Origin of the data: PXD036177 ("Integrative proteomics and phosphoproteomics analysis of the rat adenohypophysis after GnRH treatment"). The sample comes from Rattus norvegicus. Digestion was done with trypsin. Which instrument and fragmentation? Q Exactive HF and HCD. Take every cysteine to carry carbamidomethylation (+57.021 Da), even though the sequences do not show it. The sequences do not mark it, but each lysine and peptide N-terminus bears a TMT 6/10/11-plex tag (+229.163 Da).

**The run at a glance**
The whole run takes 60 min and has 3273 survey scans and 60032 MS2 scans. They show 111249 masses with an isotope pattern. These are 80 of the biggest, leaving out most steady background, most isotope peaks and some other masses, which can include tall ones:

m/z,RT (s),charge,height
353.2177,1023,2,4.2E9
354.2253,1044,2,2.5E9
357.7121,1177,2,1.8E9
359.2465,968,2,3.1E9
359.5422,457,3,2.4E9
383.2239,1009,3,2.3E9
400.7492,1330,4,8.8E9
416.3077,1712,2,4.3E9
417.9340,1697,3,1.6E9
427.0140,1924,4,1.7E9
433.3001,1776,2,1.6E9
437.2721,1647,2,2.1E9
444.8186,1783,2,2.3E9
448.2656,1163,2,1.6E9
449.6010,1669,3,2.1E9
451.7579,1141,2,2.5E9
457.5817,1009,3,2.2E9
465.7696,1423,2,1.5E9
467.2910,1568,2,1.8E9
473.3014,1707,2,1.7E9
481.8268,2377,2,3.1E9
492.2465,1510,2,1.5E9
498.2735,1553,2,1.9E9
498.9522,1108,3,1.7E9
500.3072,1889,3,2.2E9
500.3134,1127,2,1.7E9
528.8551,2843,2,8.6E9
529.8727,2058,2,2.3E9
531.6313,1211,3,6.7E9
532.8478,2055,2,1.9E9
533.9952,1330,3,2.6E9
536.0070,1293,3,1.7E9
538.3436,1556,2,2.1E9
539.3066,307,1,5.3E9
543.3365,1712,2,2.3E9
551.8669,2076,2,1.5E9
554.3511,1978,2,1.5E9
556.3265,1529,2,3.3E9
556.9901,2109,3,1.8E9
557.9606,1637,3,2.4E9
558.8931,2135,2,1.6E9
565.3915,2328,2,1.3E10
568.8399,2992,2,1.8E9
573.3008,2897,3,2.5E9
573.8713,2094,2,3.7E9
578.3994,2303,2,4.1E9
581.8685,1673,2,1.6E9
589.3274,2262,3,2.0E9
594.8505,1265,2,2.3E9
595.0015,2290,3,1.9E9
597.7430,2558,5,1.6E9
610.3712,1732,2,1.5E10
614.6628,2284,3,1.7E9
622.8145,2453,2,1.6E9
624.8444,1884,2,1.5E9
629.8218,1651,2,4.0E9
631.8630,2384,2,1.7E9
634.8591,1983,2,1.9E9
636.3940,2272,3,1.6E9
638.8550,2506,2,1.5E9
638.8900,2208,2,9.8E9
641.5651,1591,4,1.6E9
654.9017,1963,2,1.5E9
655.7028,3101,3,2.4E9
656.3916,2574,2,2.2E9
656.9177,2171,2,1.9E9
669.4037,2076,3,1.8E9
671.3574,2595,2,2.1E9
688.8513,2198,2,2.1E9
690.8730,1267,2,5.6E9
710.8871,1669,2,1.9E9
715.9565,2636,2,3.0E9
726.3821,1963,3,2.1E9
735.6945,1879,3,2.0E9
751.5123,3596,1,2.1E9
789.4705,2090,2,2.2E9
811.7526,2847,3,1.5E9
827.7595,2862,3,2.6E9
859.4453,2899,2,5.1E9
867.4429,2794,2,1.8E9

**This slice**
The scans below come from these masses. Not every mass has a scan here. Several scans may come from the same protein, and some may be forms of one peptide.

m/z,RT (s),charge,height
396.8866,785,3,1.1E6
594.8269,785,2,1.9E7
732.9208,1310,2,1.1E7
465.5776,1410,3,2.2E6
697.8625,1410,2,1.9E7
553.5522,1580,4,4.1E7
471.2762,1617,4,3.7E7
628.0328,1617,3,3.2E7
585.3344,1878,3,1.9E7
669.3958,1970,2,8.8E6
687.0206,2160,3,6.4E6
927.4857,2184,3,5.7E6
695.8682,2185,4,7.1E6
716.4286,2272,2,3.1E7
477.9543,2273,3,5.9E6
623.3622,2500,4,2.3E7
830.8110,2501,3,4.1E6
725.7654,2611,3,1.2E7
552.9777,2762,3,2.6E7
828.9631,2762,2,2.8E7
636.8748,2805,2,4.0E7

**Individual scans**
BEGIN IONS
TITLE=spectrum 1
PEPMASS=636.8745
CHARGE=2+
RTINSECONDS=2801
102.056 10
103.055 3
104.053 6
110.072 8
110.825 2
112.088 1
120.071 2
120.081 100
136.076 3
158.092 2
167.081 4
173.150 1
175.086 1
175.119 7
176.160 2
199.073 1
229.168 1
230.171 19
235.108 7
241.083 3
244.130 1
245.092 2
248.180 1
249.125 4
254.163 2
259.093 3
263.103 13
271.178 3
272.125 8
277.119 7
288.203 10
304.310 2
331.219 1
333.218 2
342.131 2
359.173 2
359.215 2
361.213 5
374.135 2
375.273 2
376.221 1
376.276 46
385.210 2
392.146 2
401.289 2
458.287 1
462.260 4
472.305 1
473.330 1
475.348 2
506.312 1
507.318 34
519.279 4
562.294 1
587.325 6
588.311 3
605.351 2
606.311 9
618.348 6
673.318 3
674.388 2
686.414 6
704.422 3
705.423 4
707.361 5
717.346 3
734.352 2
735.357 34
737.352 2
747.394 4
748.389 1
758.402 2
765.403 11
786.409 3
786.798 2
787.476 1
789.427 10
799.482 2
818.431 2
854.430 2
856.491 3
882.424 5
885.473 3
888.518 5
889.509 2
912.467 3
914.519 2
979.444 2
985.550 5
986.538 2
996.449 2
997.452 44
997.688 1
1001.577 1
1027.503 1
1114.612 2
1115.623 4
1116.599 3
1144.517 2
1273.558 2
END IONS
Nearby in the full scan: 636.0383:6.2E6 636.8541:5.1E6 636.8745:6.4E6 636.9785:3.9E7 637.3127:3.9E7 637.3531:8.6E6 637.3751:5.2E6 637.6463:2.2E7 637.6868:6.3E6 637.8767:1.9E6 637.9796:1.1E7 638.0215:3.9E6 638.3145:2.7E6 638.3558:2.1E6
Identified fragments:
230.17	tag ion
288.20	y(2)
102.06	E immonium
175.12	y(1)
686.41	y(6)
587.33	b(3)
985.55	b(7)
856.49	b(6)
271.18	y(2)-17
799.48	b(5)
914.52	y(8)
158.09	y(1)-17
359.22	b(1)
472.31	b(2)
112.09	R-17 immonium
331.22	a(1)
Sequence: ELDVLGELR
Probability: 90%
Other possibilities: none
Source protein: Golgin B1 (Golgb1, G3V6A8)
Probably co-isolated: MTGSEFDFEEMK (3+, m/z 636.98): y(1) 376.28, b(2) 462.26, y(2) 507.32, b(3) 519.28, b(4) 606.31, b(5) 735.36, y(4) 765.40, b(6) 882.42, y(5) 912.47, b(7) 997.45, y(6) 1027.50, b(8) 1144.52, b(9) 1273.56

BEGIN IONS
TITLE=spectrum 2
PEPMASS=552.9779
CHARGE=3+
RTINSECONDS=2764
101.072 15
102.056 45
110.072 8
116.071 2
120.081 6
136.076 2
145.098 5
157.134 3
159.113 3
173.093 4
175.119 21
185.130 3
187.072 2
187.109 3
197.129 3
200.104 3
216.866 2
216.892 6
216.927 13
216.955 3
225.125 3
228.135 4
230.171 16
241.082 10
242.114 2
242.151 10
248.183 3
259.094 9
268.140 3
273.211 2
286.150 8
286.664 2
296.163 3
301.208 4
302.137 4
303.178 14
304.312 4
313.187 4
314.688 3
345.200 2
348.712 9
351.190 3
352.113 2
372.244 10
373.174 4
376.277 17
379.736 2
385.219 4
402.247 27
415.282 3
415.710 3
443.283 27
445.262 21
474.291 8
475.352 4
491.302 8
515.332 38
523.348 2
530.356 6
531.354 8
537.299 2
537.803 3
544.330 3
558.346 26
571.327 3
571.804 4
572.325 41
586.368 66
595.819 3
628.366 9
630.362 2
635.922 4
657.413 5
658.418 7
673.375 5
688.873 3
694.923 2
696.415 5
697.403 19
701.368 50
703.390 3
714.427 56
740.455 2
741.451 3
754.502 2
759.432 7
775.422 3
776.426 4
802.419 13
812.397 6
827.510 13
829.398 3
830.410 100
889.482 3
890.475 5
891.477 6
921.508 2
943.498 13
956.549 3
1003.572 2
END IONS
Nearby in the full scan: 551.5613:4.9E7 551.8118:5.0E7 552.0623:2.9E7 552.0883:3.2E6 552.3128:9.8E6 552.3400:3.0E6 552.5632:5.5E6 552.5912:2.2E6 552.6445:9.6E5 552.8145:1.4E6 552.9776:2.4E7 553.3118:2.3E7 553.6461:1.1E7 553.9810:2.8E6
Identified fragments:
830.41	b(6)
586.37	y(5)
714.43	y(6)
701.37	b(5)
102.06	E immonium
572.33	b(4)
515.33	y(4)
402.25	y(3)
443.28	b(3)
175.12	y(1)
697.40	y(6)-17
230.17	tag ion
101.07	Q immonium
303.18	y(2)
802.42	a(6)
827.51	y(7)
943.50	b(7)
241.08	internal EE-18
372.24	b(2)
242.15	internal LQ
259.09	internal EE
286.15	y(2)-17
812.40	b(6)-18
673.38	a(5)
385.22	y(3)-17
301.21	b(1)
228.14	internal VQ
313.19	internal LQA
200.10	internal QA
544.33	a(4)
185.13	internal AL
956.55	y(8)
157.13	internal AL-28
273.21	a(1)
Sequence: AAAEEELQALVQR
Probability: 99%
Other possibilities: none
Source protein: Golgin B1 (Golgb1, G3V6A8)

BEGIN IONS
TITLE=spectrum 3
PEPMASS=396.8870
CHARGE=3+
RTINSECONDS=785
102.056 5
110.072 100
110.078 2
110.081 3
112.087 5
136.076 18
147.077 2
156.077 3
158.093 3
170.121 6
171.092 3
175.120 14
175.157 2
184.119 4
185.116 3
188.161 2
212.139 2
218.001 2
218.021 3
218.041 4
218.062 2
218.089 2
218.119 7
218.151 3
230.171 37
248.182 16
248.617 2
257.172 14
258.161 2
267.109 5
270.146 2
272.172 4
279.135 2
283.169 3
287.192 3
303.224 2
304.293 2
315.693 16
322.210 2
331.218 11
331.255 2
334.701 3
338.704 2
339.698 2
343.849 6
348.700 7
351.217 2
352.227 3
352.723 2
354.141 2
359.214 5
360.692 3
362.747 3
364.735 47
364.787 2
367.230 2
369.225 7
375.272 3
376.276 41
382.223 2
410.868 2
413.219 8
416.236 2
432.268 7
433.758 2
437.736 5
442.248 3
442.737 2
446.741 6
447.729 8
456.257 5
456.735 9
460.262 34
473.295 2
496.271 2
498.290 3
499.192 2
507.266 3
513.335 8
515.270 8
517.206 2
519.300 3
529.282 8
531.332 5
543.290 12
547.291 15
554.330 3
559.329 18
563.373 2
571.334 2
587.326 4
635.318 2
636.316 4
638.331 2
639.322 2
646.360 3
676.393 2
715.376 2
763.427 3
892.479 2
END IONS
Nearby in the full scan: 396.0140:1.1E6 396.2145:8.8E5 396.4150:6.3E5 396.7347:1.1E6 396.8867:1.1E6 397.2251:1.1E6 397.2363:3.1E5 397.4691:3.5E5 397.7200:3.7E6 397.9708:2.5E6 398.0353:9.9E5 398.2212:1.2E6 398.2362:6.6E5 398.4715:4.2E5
Identified fragments:
230.17	tag ion
460.26	b(2)
547.29	b(3)
175.12	y(1)
543.29	y(5)
331.22	a(1)
529.28	b(3)-18
369.23	y(3)
432.27	a(2)
102.06	E immonium
456.26	y(4)
112.09	R-17 immonium
359.21	b(1)
272.17	y(2)
442.25	b(2)-18
158.09	y(1)-17
185.12	y(3)^2
646.36	b(4)
519.30	a(3)
351.22	y(3)-18
Sequence: ETSVSSPPR
Probability: 99%
Other possibilities: none
Source protein: Golgin B1 (Golgb1, G3V6A8)

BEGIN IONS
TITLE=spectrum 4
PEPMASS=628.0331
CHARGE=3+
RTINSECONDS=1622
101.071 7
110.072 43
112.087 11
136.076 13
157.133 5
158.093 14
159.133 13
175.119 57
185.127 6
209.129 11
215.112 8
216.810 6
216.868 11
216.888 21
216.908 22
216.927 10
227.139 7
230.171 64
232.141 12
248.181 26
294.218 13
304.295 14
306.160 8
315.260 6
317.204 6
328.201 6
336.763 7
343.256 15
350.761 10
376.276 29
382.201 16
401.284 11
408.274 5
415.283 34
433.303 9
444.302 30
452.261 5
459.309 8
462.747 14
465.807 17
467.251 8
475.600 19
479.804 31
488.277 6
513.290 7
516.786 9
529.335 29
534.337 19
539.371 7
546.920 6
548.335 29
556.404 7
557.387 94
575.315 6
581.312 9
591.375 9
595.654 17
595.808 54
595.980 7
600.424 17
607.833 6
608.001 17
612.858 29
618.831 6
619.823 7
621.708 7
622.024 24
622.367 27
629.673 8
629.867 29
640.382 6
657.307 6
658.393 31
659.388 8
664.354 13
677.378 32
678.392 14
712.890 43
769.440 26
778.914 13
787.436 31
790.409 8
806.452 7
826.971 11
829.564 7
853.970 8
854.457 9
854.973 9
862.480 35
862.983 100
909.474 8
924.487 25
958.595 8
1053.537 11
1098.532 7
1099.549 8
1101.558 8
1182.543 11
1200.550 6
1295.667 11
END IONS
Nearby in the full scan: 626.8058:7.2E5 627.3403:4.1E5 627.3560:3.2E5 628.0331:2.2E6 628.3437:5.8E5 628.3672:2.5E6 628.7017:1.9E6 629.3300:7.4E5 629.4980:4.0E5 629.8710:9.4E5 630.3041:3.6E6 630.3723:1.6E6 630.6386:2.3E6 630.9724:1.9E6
Identified fragments:
230.17	tag ion
175.12	y(1)
712.89	b(8)^2
110.07	H immonium
415.28	b(3)^2
677.38	b(7)^2
479.80	b(4)^2
787.44	y(7)
658.39	y(6)
612.86	b(6)^2
548.34	b(5)^2
622.37	parent-17^3
769.44	b(9)^2
924.49	y(8)
622.02	parent-18^3
158.09	y(1)-17
462.75	y(8)^2
294.22	b(1)^2
232.14	y(2)
112.09	R-17 immonium
1053.54	y(9)
1295.67	y(11)
350.76	b(2)^2
958.60	b(4)
215.11	y(2)-17
829.56	b(3)
328.20	y(3)-17
640.38	y(6)-18
Sequence: KLEEHEEALLGR
Probability: 99%
Other possibilities: none
Source protein: Golgin B1 (Golgb1, G3V6A8)

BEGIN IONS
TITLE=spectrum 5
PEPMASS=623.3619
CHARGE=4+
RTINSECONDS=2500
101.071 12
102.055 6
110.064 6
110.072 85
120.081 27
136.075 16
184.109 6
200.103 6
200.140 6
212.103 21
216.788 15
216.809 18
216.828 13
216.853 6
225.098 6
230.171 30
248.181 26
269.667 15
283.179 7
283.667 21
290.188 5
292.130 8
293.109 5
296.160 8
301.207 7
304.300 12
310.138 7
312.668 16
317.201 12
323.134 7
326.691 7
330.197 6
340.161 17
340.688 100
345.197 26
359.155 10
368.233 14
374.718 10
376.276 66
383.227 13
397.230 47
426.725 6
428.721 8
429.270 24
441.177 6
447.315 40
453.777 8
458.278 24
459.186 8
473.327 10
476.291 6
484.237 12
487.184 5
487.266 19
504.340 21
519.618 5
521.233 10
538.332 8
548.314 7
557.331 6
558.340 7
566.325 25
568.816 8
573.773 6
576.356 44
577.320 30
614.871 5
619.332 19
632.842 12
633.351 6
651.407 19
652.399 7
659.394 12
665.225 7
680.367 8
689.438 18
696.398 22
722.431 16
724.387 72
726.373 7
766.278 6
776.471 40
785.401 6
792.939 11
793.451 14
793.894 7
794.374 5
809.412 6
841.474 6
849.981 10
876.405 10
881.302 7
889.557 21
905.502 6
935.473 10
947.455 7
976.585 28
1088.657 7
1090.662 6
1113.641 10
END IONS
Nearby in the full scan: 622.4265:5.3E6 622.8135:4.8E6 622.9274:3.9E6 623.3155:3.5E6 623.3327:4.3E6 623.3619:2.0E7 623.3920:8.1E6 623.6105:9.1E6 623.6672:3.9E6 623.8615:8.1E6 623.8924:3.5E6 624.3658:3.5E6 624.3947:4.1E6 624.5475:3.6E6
Identified fragments:
340.69	b(4)^2
110.07	H immonium
376.28	y(1)
397.23	b(5)^2
576.36	y(3)
447.32	y(2)
776.47	y(5)
230.17	tag ion
976.59	y(7)
566.33	b(3)
429.27	b(2)
283.67	b(3)^2
889.56	y(6)
689.44	y(4)
793.45	b(5)
632.84	b(9)^2
101.07	Q immonium
792.94	y(12)^2
1113.64	y(8)
359.16	internal TEQ
538.33	a(3)
680.37	b(4)
453.78	b(6)^2
568.82	b(8)^2
548.31	b(3)-18
558.34	y(3)-18
301.21	b(1)
557.33	y(8)^2
102.06	E immonium
225.10	internal HS
Sequence: AQHNLLTEQIHSLSIEAK
Probability: 99%
Other possibilities: none
Source protein: Golgin B1 (Golgb1, G3V6A8)

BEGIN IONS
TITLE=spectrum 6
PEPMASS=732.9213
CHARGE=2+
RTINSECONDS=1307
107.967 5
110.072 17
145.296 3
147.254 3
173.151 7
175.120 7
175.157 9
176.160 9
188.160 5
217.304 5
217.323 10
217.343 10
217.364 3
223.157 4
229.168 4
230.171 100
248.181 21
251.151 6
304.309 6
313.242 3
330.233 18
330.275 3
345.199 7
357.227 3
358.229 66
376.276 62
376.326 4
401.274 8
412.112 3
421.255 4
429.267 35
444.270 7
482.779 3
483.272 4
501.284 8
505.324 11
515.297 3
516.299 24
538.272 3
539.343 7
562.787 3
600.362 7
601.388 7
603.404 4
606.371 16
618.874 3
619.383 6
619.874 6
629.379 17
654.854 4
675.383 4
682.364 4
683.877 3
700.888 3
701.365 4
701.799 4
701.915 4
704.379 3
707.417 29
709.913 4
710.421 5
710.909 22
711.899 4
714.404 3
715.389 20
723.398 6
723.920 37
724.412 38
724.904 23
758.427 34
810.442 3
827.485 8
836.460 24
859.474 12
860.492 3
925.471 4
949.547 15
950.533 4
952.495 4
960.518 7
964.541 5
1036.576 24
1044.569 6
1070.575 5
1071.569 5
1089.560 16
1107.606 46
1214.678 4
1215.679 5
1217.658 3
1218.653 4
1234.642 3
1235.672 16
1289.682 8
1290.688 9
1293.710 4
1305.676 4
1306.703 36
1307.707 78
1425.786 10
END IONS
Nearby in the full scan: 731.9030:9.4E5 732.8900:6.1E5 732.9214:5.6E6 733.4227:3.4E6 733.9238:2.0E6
Identified fragments:
230.17	tag ion
358.23	b(1)
376.28	y(1)
1107.61	y(8)
724.41	parent-17^2
723.92	parent-18^2
429.27	b(2)
758.43	b(5)
707.42	y(4)
1036.58	y(7)
516.30	b(3)
836.46	y(5)
330.23	a(1)
629.38	b(4)
1089.56	b(8)
606.37	y(3)
949.55	y(6)
859.47	b(6)
505.32	y(2)
401.27	a(2)
601.39	a(4)
960.52	b(7)
Sequence: QASLETTEK
Probability: 99%
Other possibilities: none
Source protein: Golgin B1 (Golgb1, G3V6A8)

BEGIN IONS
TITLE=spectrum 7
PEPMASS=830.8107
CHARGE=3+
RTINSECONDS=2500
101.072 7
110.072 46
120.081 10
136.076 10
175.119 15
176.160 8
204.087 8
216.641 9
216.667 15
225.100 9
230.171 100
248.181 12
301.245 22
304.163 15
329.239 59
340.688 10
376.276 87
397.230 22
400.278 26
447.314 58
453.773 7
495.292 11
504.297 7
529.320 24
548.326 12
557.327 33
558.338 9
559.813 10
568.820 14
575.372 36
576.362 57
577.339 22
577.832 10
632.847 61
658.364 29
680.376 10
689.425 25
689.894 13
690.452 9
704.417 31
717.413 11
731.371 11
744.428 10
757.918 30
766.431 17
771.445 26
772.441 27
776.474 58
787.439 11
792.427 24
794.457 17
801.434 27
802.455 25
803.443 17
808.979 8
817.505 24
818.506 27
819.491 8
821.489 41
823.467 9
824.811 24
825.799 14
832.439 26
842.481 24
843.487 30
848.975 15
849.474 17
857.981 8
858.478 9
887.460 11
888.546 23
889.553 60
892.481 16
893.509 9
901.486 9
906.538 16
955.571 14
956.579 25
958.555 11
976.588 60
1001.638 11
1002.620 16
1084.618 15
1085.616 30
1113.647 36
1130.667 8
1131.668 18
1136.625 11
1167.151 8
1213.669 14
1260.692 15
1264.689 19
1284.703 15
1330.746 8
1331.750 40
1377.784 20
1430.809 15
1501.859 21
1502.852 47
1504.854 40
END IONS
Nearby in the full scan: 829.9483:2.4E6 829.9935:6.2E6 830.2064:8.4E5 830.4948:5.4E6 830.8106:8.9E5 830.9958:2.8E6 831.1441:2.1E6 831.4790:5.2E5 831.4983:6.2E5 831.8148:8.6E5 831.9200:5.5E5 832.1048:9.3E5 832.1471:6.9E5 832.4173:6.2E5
Same neutral mass as scan 5, at another charge and at about the same time. Recurring here: that scan's y(1), y(2), y(3), y(5), y(6), y(7), y(8) and y(8)^2.
Identified fragments:
230.17	tag ion
376.28	y(1)
632.85	b(9)^2
976.59	y(7)
889.55	y(6)
447.31	y(2)
776.47	y(5)
576.36	y(3)
110.07	H immonium
1113.65	y(8)
557.33	y(8)^2
757.92	b(11)^2
801.43	b(12)^2
824.81	parent-18^3
792.43	b(12)-18^2
397.23	b(5)^2
1377.78	b(10)
1264.69	b(9)
849.47	b(13)-18^2+i
906.54	b(6)
892.48	b(14)-18^2
848.98	b(13)-18^2
568.82	b(8)^2
548.33	y(8)-18^2
1136.63	b(8)
495.29	b(7)-18^2
559.81	b(8)-18^2
340.69	b(4)^2
680.38	b(4)
858.48	b(13)^2+i
225.10	internal HS
901.49	b(14)^2
857.98	b(13)^2
101.07	Q immonium
504.30	b(7)^2
453.77	b(6)^2
Sequence: AQHNLLTEQIHSLSIEAK
Probability: 99%
Other possibilities: none
Source protein: Golgin B1 (Golgb1, G3V6A8)

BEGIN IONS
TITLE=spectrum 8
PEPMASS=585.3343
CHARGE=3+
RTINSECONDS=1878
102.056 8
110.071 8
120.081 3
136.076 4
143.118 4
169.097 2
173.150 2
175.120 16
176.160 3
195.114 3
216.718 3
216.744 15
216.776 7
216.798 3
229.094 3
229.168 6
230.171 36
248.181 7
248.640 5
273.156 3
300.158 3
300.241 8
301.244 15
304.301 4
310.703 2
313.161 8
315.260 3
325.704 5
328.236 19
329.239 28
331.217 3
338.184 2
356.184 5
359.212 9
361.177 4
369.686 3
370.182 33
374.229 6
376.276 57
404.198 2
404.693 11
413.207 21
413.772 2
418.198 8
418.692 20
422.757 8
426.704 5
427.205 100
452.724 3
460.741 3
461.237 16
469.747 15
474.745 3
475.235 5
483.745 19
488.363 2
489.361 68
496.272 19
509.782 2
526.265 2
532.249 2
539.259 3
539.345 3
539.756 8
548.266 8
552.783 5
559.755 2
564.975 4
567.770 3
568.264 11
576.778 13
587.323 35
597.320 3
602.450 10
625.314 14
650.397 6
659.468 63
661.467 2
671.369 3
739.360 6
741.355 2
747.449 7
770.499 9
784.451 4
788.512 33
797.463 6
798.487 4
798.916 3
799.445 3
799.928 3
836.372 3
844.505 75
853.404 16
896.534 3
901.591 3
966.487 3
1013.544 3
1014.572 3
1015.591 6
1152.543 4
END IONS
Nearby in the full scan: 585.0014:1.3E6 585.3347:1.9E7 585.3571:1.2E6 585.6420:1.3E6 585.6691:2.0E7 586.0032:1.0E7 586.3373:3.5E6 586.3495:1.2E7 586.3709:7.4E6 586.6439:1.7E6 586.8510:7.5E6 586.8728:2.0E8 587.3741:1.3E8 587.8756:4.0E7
Identified fragments:
427.21	b(5)^2
489.36	y(2)
659.47	y(4)
376.28	y(1)
230.17	tag ion
788.51	y(5)
370.18	b(4)^2
418.69	b(5)-17^2
483.75	b(6)^2
496.27	b(2)
853.40	b(5)
625.31	b(3)
576.78	b(8)^2
568.26	b(8)-17^2
602.45	y(3)
359.21	b(1)
770.50	y(5)-18
102.06	E immonium
539.76	b(7)-17^2
548.27	b(7)^2
313.16	b(3)^2
110.07	H immonium
418.20	b(5)-18^2
739.36	b(4)
248.64	b(2)^2
475.24	b(6)-17^2
361.18	b(4)-18^2
1152.54	b(8)
539.26	b(7)-18^2
474.75	b(6)-18^2
901.59	y(6)
966.49	b(6)
331.22	a(1)
229.09	internal NN
597.32	a(3)
836.37	b(5)-17
300.16	internal LEG
567.77	b(8)-18^2
Sequence: EHENNLEGIIK
Probability: 99%
Other possibilities: none
Source protein: Golgin B1 (Golgb1, G3V6A8)

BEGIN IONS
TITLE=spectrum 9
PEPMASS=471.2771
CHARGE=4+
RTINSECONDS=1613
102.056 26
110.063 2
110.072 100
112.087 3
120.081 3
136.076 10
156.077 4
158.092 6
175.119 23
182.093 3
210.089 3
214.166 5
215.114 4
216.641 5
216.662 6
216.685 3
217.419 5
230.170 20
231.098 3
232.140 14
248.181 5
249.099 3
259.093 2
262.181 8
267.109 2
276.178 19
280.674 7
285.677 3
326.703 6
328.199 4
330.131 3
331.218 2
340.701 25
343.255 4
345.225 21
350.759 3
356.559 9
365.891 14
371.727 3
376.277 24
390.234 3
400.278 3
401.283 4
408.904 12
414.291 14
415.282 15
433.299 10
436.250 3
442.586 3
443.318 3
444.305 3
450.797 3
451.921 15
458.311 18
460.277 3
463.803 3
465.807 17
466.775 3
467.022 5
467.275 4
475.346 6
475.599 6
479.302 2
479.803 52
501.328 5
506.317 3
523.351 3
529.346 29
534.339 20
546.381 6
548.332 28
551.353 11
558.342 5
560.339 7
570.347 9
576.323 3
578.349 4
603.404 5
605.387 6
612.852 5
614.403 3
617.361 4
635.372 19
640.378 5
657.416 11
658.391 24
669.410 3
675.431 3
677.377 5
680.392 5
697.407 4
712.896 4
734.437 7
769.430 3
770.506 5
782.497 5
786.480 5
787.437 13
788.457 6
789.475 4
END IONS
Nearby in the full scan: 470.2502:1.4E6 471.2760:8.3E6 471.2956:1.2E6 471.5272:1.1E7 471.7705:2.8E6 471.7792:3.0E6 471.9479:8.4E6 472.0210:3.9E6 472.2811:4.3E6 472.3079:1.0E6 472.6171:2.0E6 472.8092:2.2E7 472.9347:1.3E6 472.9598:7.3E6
Same neutral mass as scan 4, at another charge and at about the same time. Shared peaks include that scan's b(6)^2, b(7)^2, b(8)^2, b(9)^2, y(1), y(2), y(6) and y(7).
Identified fragments:
110.07	H immonium
479.80	b(4)^2
529.35	y(5)
548.33	b(5)^2
102.06	E immonium
658.39	y(6)
175.12	y(1)
345.23	y(3)
230.17	tag ion
458.31	y(4)
451.92	b(7)^3
415.28	b(3)^2
365.89	b(5)^3
232.14	y(2)
787.44	y(7)
408.90	b(6)^3
158.09	y(1)-17
475.60	b(8)^3
677.38	b(7)^2
467.02	parent-17^4
612.85	b(6)^2
640.38	y(6)-18
328.20	y(3)-17
712.90	b(8)^2
215.11	y(2)-17
467.28	parent-17^4+i
769.43	b(9)^2
112.09	R-17 immonium
466.78	parent-18^4
231.10	internal EE-28
249.10	internal EH-18
350.76	b(2)^2
330.13	internal EEA
267.11	internal EH
259.09	internal EE
Sequence: KLEEHEEALLGR
Probability: 99%
Other possibilities: none
Source protein: Golgin B1 (Golgb1, G3V6A8)

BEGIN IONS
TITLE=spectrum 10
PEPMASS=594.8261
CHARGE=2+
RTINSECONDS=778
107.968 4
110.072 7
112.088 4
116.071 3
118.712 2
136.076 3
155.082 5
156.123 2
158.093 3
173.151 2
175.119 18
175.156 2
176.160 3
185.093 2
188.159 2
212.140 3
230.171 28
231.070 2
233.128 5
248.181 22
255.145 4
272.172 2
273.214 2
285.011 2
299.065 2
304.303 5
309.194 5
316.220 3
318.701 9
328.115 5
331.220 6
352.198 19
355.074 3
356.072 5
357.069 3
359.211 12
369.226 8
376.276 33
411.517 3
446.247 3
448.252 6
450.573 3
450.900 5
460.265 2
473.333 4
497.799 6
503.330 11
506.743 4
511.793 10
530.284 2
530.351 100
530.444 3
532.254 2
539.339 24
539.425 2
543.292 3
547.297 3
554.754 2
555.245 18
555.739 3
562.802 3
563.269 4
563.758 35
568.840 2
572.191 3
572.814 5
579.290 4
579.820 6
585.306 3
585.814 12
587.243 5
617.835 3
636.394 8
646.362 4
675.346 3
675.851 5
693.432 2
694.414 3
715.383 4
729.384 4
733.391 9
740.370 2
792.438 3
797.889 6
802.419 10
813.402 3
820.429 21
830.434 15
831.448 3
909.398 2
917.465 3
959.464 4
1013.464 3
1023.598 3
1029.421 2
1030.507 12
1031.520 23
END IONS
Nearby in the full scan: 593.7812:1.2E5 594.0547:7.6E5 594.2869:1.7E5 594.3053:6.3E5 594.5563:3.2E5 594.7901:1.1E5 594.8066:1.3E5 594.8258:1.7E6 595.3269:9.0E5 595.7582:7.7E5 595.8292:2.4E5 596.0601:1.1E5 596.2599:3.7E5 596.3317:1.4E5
Same neutral mass as scan 3, at another charge and at about the same time. The peaks in common include that scan's b(1), b(2), b(3), b(4), y(1), y(2), y(3) and y(5).
Identified fragments:
230.17	tag ion
820.43	b(6)
352.20	y(3)-17
175.12	y(1)
830.43	y(8)
585.81	parent-18^2
359.21	b(1)
802.42	b(6)-18
733.39	b(5)
369.23	y(3)
331.22	a(1)
646.36	b(4)
715.38	b(5)-18
255.15	y(2)-17
729.38	y(7)
112.09	R-17 immonium
547.30	b(3)
158.09	y(1)-17
813.40	y(8)-17
917.47	b(7)
543.29	y(5)
460.27	b(2)
272.17	y(2)
Sequence: ETSVSSPPR
Probability: 99%
Other possibilities: none
Source protein: Golgin B1 (Golgb1, G3V6A8)

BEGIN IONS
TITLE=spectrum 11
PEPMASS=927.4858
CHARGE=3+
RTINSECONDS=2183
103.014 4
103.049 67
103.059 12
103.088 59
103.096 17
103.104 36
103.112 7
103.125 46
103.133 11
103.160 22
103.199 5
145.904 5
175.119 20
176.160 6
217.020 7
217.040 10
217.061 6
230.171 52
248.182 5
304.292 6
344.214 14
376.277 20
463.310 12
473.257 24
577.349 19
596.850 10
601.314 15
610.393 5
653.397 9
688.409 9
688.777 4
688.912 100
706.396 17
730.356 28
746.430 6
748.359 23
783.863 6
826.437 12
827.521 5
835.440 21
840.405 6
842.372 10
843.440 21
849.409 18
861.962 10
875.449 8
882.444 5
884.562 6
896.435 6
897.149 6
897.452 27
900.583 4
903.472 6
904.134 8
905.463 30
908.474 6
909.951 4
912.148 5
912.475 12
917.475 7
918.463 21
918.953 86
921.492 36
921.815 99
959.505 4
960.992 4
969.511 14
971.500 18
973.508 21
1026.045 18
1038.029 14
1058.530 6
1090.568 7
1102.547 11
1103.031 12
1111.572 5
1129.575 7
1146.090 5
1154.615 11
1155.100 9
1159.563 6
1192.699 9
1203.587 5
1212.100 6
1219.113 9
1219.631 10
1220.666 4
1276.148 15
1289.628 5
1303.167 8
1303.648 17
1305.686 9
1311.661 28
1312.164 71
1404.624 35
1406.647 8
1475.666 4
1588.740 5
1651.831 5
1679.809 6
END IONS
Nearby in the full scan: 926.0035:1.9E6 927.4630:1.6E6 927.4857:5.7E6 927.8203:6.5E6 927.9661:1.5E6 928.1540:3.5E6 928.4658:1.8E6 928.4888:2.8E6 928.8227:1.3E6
Identified fragments:
688.91	y(8)^2
921.82	parent-17^3
230.17	tag ion
921.49	parent-18^3
1404.62	b(10)
905.46	y(12)^2
730.36	b(4)
473.26	b(2)
973.51	b(13)^2
835.44	y(5)
843.44	b(5)
376.28	y(1)
577.35	y(3)
971.50	b(6)
1026.05	y(14)^2
706.40	y(4)
601.31	b(3)
344.21	b(1)
969.51	y(13)^2
1038.03	b(14)^2
826.44	y(10)^2
463.31	y(2)
1154.62	y(16)^2
1102.55	b(15)^2
596.85	y(6)^2
861.96	y(11)^2
1192.70	y(6)
1219.11	y(17)^2
653.40	y(7)^2
1129.58	b(8)
1090.57	y(15)^2
1058.53	b(7)
746.43	y(9)^2
1159.56	b(16)^2
1588.74	b(12)
1146.09	y(16)-17^2
1111.57	b(8)-18
960.99	y(13)-17^2
1475.67	b(11)
Sequence: NEQELQSACDALKEENSK
Probability: 99%
Other possibilities: none
Source protein: Golgin B1 (Golgb1, G3V6A8)

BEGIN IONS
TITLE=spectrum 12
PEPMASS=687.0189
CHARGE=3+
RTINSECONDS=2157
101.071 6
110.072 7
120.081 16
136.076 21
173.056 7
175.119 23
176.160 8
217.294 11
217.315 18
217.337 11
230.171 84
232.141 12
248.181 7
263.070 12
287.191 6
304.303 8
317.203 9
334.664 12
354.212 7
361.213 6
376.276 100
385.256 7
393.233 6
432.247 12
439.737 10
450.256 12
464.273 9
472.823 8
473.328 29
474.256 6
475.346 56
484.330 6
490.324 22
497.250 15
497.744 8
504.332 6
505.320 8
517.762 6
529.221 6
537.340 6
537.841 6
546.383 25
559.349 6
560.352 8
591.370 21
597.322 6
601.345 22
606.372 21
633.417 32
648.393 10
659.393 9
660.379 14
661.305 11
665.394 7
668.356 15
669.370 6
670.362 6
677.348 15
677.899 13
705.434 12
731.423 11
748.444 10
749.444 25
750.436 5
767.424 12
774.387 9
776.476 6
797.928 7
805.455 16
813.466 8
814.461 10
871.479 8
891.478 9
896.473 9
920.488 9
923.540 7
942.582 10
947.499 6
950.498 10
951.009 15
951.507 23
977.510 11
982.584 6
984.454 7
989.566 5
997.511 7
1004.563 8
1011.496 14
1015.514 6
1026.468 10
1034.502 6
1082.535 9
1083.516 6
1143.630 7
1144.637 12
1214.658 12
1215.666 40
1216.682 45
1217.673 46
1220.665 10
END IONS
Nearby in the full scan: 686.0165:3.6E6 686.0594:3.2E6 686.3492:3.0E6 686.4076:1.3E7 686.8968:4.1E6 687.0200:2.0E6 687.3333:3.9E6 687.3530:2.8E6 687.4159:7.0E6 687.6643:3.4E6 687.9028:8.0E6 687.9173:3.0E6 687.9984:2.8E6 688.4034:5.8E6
Identified fragments:
376.28	y(1)
230.17	tag ion
475.35	y(2)
633.42	y(4)
749.44	b(5)
546.38	y(3)
490.32	b(2)
591.37	b(3)
805.46	y(6)
120.08	F immonium
1011.50	b(7)
977.51	y(8)
731.42	b(5)-18
648.39	b(4)
748.44	y(5)
896.47	b(6)
920.49	y(7)
1082.54	b(8)
947.50	b(7)-64
Sequence: FITGTM(+15.99)DAGDGDSAVK
Probability: 99%
Other possibilities: none
Source protein: Golgin B1 (Golgb1, G3V6A8)
Probably co-isolated: NEGFYADPYLYHEGR (3+, m/z 687.33): y(1) 175.12, y(2) 232.14, y(5) 661.31, b(4) 677.35, y(6) 774.39, b(7) 1026.47, y(8) 1034.50

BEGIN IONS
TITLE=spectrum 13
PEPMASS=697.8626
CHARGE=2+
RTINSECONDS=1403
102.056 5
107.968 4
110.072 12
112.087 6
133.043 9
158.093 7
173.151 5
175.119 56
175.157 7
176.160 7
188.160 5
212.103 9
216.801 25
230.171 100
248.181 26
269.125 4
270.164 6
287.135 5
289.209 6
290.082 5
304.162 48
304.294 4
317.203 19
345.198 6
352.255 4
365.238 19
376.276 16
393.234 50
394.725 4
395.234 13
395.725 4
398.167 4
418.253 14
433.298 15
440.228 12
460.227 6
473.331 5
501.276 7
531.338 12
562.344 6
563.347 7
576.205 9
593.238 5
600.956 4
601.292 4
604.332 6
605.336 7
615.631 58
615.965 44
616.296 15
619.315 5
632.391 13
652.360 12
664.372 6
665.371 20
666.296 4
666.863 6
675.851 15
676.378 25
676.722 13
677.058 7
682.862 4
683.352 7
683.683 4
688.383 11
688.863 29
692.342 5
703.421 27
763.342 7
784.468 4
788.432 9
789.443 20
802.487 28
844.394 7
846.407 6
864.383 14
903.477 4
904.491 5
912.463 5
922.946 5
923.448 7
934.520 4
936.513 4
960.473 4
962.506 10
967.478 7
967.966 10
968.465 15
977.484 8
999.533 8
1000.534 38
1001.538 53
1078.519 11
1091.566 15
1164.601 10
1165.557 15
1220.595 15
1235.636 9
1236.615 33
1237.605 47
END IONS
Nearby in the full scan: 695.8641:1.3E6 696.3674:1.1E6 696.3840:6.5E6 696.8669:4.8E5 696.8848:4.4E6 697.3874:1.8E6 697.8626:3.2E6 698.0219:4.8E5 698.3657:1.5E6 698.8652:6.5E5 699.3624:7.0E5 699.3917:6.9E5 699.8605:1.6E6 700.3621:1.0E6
Identified fragments:
230.17	tag ion
175.12	y(1)
304.16	y(2)
688.86	parent-18^2
802.49	b(6)
703.42	b(5)
317.20	b(1)
1220.60	b(9)
1091.57	b(8)
864.38	y(7)
418.25	b(2)
632.39	b(4)
531.34	b(3)
1078.52	y(9)
962.51	b(7)
133.04	C(cam) immonium
576.21	y(4)-17
977.48	y(8)
763.34	y(6)
158.09	y(1)-17
289.21	a(1)
112.09	R-17 immonium
102.06	E immonium
593.24	y(4)
287.14	y(2)-17
934.52	a(7)
784.47	b(6)-18
Sequence: STLTAVCEER
Probability: 99%
Other possibilities: none
Source protein: Golgin B1 (Golgb1, G3V6A8)
Probably co-isolated: YPNPEEGK (2+, m/z 696.38): y(1) 376.28, y(2) 433.30, y(3) 562.34, b(3) 604.33, y(5) 788.43, y(7) 999.53

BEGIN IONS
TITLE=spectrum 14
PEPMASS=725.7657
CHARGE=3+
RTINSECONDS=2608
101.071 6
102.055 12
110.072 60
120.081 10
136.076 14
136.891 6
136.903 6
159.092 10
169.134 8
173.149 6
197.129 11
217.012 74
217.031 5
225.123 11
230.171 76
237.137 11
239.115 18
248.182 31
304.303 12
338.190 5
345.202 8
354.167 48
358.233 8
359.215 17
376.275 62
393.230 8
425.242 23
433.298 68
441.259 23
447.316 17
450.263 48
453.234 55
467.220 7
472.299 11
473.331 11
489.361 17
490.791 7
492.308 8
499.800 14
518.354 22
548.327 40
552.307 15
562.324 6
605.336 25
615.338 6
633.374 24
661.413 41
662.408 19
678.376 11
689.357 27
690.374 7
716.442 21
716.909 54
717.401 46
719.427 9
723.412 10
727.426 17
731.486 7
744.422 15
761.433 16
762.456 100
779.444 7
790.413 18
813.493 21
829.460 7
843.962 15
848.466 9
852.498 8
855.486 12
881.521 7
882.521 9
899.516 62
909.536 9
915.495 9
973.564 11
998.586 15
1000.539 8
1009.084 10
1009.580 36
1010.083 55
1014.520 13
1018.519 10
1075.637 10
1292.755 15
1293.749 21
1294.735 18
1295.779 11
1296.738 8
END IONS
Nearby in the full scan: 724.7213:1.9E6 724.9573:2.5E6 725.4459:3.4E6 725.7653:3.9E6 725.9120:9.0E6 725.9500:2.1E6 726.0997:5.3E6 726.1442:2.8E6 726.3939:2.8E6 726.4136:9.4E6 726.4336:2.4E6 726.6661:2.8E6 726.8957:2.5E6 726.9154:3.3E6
Identified fragments:
230.17	tag ion
376.28	y(1)
489.36	y(2)
359.22	b(1)
843.96	b(10)^2
102.06	E immonium
472.30	b(2)
852.50	y(10)^2
731.49	y(4)
829.46	b(5)
779.44	b(9)^2
Sequence: EIEVEKEELELK
Probability: 90%
Other possibilities: none
Source protein: Golgin B1 (Golgb1, G3V6A8)

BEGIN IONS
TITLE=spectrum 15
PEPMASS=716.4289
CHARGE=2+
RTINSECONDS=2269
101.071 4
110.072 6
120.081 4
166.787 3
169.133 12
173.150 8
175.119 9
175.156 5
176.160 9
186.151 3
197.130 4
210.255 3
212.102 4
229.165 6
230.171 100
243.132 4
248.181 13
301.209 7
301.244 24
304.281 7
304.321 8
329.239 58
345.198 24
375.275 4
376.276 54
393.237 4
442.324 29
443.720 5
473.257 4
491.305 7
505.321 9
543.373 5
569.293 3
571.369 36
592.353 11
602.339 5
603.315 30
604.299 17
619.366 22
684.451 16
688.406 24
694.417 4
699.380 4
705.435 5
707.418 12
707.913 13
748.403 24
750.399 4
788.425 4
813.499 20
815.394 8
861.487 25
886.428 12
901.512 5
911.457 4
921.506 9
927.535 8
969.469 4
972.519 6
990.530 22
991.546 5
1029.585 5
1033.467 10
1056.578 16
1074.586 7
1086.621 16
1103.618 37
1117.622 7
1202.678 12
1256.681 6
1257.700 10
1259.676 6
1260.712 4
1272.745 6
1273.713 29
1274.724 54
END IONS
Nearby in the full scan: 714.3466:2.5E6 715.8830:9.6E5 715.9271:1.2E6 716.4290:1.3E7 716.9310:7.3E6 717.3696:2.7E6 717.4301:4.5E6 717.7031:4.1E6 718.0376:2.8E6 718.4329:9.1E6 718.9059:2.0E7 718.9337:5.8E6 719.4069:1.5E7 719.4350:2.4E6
Identified fragments:
230.17	tag ion
329.24	b(1)
376.28	y(1)
1103.62	y(7)
571.37	b(3)
442.32	b(2)
861.49	y(5)
301.24	a(1)
748.40	y(4)
990.53	y(6)
619.37	y(3)
813.50	b(5)
1056.58	b(7)
684.45	b(4)
707.91	parent-17^2
707.42	parent-18^2
505.32	y(2)
927.54	b(6)
972.52	y(6)-18
543.37	a(3)
602.34	y(3)-17
Sequence: VLELENEK
Probability: 99%
Other possibilities: none
Source protein: Golgin B1 (Golgb1, G3V6A8)

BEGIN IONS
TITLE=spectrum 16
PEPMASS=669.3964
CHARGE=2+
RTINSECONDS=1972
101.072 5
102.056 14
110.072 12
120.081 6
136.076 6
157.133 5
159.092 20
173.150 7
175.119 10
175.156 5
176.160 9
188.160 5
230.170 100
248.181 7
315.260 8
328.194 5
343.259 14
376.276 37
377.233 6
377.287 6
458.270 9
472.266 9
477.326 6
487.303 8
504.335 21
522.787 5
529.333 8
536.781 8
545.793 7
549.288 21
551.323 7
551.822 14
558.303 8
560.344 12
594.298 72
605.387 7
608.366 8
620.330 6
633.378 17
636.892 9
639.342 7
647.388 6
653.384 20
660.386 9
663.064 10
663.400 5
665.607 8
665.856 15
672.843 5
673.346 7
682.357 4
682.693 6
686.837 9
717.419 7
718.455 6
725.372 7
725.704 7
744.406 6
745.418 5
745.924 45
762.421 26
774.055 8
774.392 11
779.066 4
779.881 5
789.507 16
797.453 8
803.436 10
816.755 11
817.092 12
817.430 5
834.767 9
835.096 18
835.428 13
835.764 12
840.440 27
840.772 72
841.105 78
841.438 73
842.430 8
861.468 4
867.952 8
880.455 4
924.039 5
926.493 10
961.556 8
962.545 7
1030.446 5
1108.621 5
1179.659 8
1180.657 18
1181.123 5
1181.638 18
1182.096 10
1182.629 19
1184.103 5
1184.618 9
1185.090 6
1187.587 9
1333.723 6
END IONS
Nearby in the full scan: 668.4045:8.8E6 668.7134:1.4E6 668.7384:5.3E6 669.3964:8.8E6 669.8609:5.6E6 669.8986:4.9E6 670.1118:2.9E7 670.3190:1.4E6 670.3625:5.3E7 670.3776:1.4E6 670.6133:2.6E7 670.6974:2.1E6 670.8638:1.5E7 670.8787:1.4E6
Identified fragments:
230.17	tag ion
376.28	y(1)
549.29	b(3)
789.51	y(5)
660.39	parent-18^2
961.56	y(7)
605.39	y(3)
477.33	y(2)
620.33	b(4)
120.08	F immonium
101.07	Q immonium
861.47	b(6)
Sequence: FGDAIQTK
Probability: 90%
Other possibilities: none
Source protein: Golgin B1 (Golgb1, G3V6A8)

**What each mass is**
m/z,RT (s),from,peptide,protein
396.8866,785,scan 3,ETSVSSPPR,Golgb1
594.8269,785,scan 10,ETSVSSPPR,Golgb1
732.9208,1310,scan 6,QASLETTEK,Golgb1
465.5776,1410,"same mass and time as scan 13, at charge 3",STLTAVCEER,Golgb1
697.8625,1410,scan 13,STLTAVCEER,Golgb1
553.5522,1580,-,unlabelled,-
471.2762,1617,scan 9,KLEEHEEALLGR,Golgb1
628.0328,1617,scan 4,KLEEHEEALLGR,Golgb1
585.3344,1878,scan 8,EHENNLEGIIK,Golgb1
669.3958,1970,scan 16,FGDAIQTK,Golgb1
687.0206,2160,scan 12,FITGTM(+15.99)DAGDGDSAVK,Golgb1
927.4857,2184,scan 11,NEQELQSACDALKEENSK,Golgb1
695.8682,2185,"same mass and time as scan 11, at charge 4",NEQELQSACDALKEENSK,Golgb1
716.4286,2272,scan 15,VLELENEK,Golgb1
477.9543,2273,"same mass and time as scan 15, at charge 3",VLELENEK,Golgb1
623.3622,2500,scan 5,AQHNLLTEQIHSLSIEAK,Golgb1
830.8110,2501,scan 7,AQHNLLTEQIHSLSIEAK,Golgb1
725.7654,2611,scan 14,EIEVEKEELELK,Golgb1
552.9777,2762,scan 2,AAAEEELQALVQR,Golgb1
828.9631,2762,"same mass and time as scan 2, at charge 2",AAAEEELQALVQR,Golgb1
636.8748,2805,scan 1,ELDVLGELR,Golgb1

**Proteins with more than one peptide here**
- Scans 1, 2, 3, 4, 5, 6, 7, 8, 9, 10, 11, 12, 13, 14, 15 and 16: 13 peptides of Golgin B1 (Golgb1, G3V6A8). These scans cover residues 266-277, 386-403, 476-483, 729-738, 747-755, 781-798, 1074-1086, 1115-1139, 1291-1302, 1747-1755, 2192-2199 and 2310-2320 of its 3228 residues.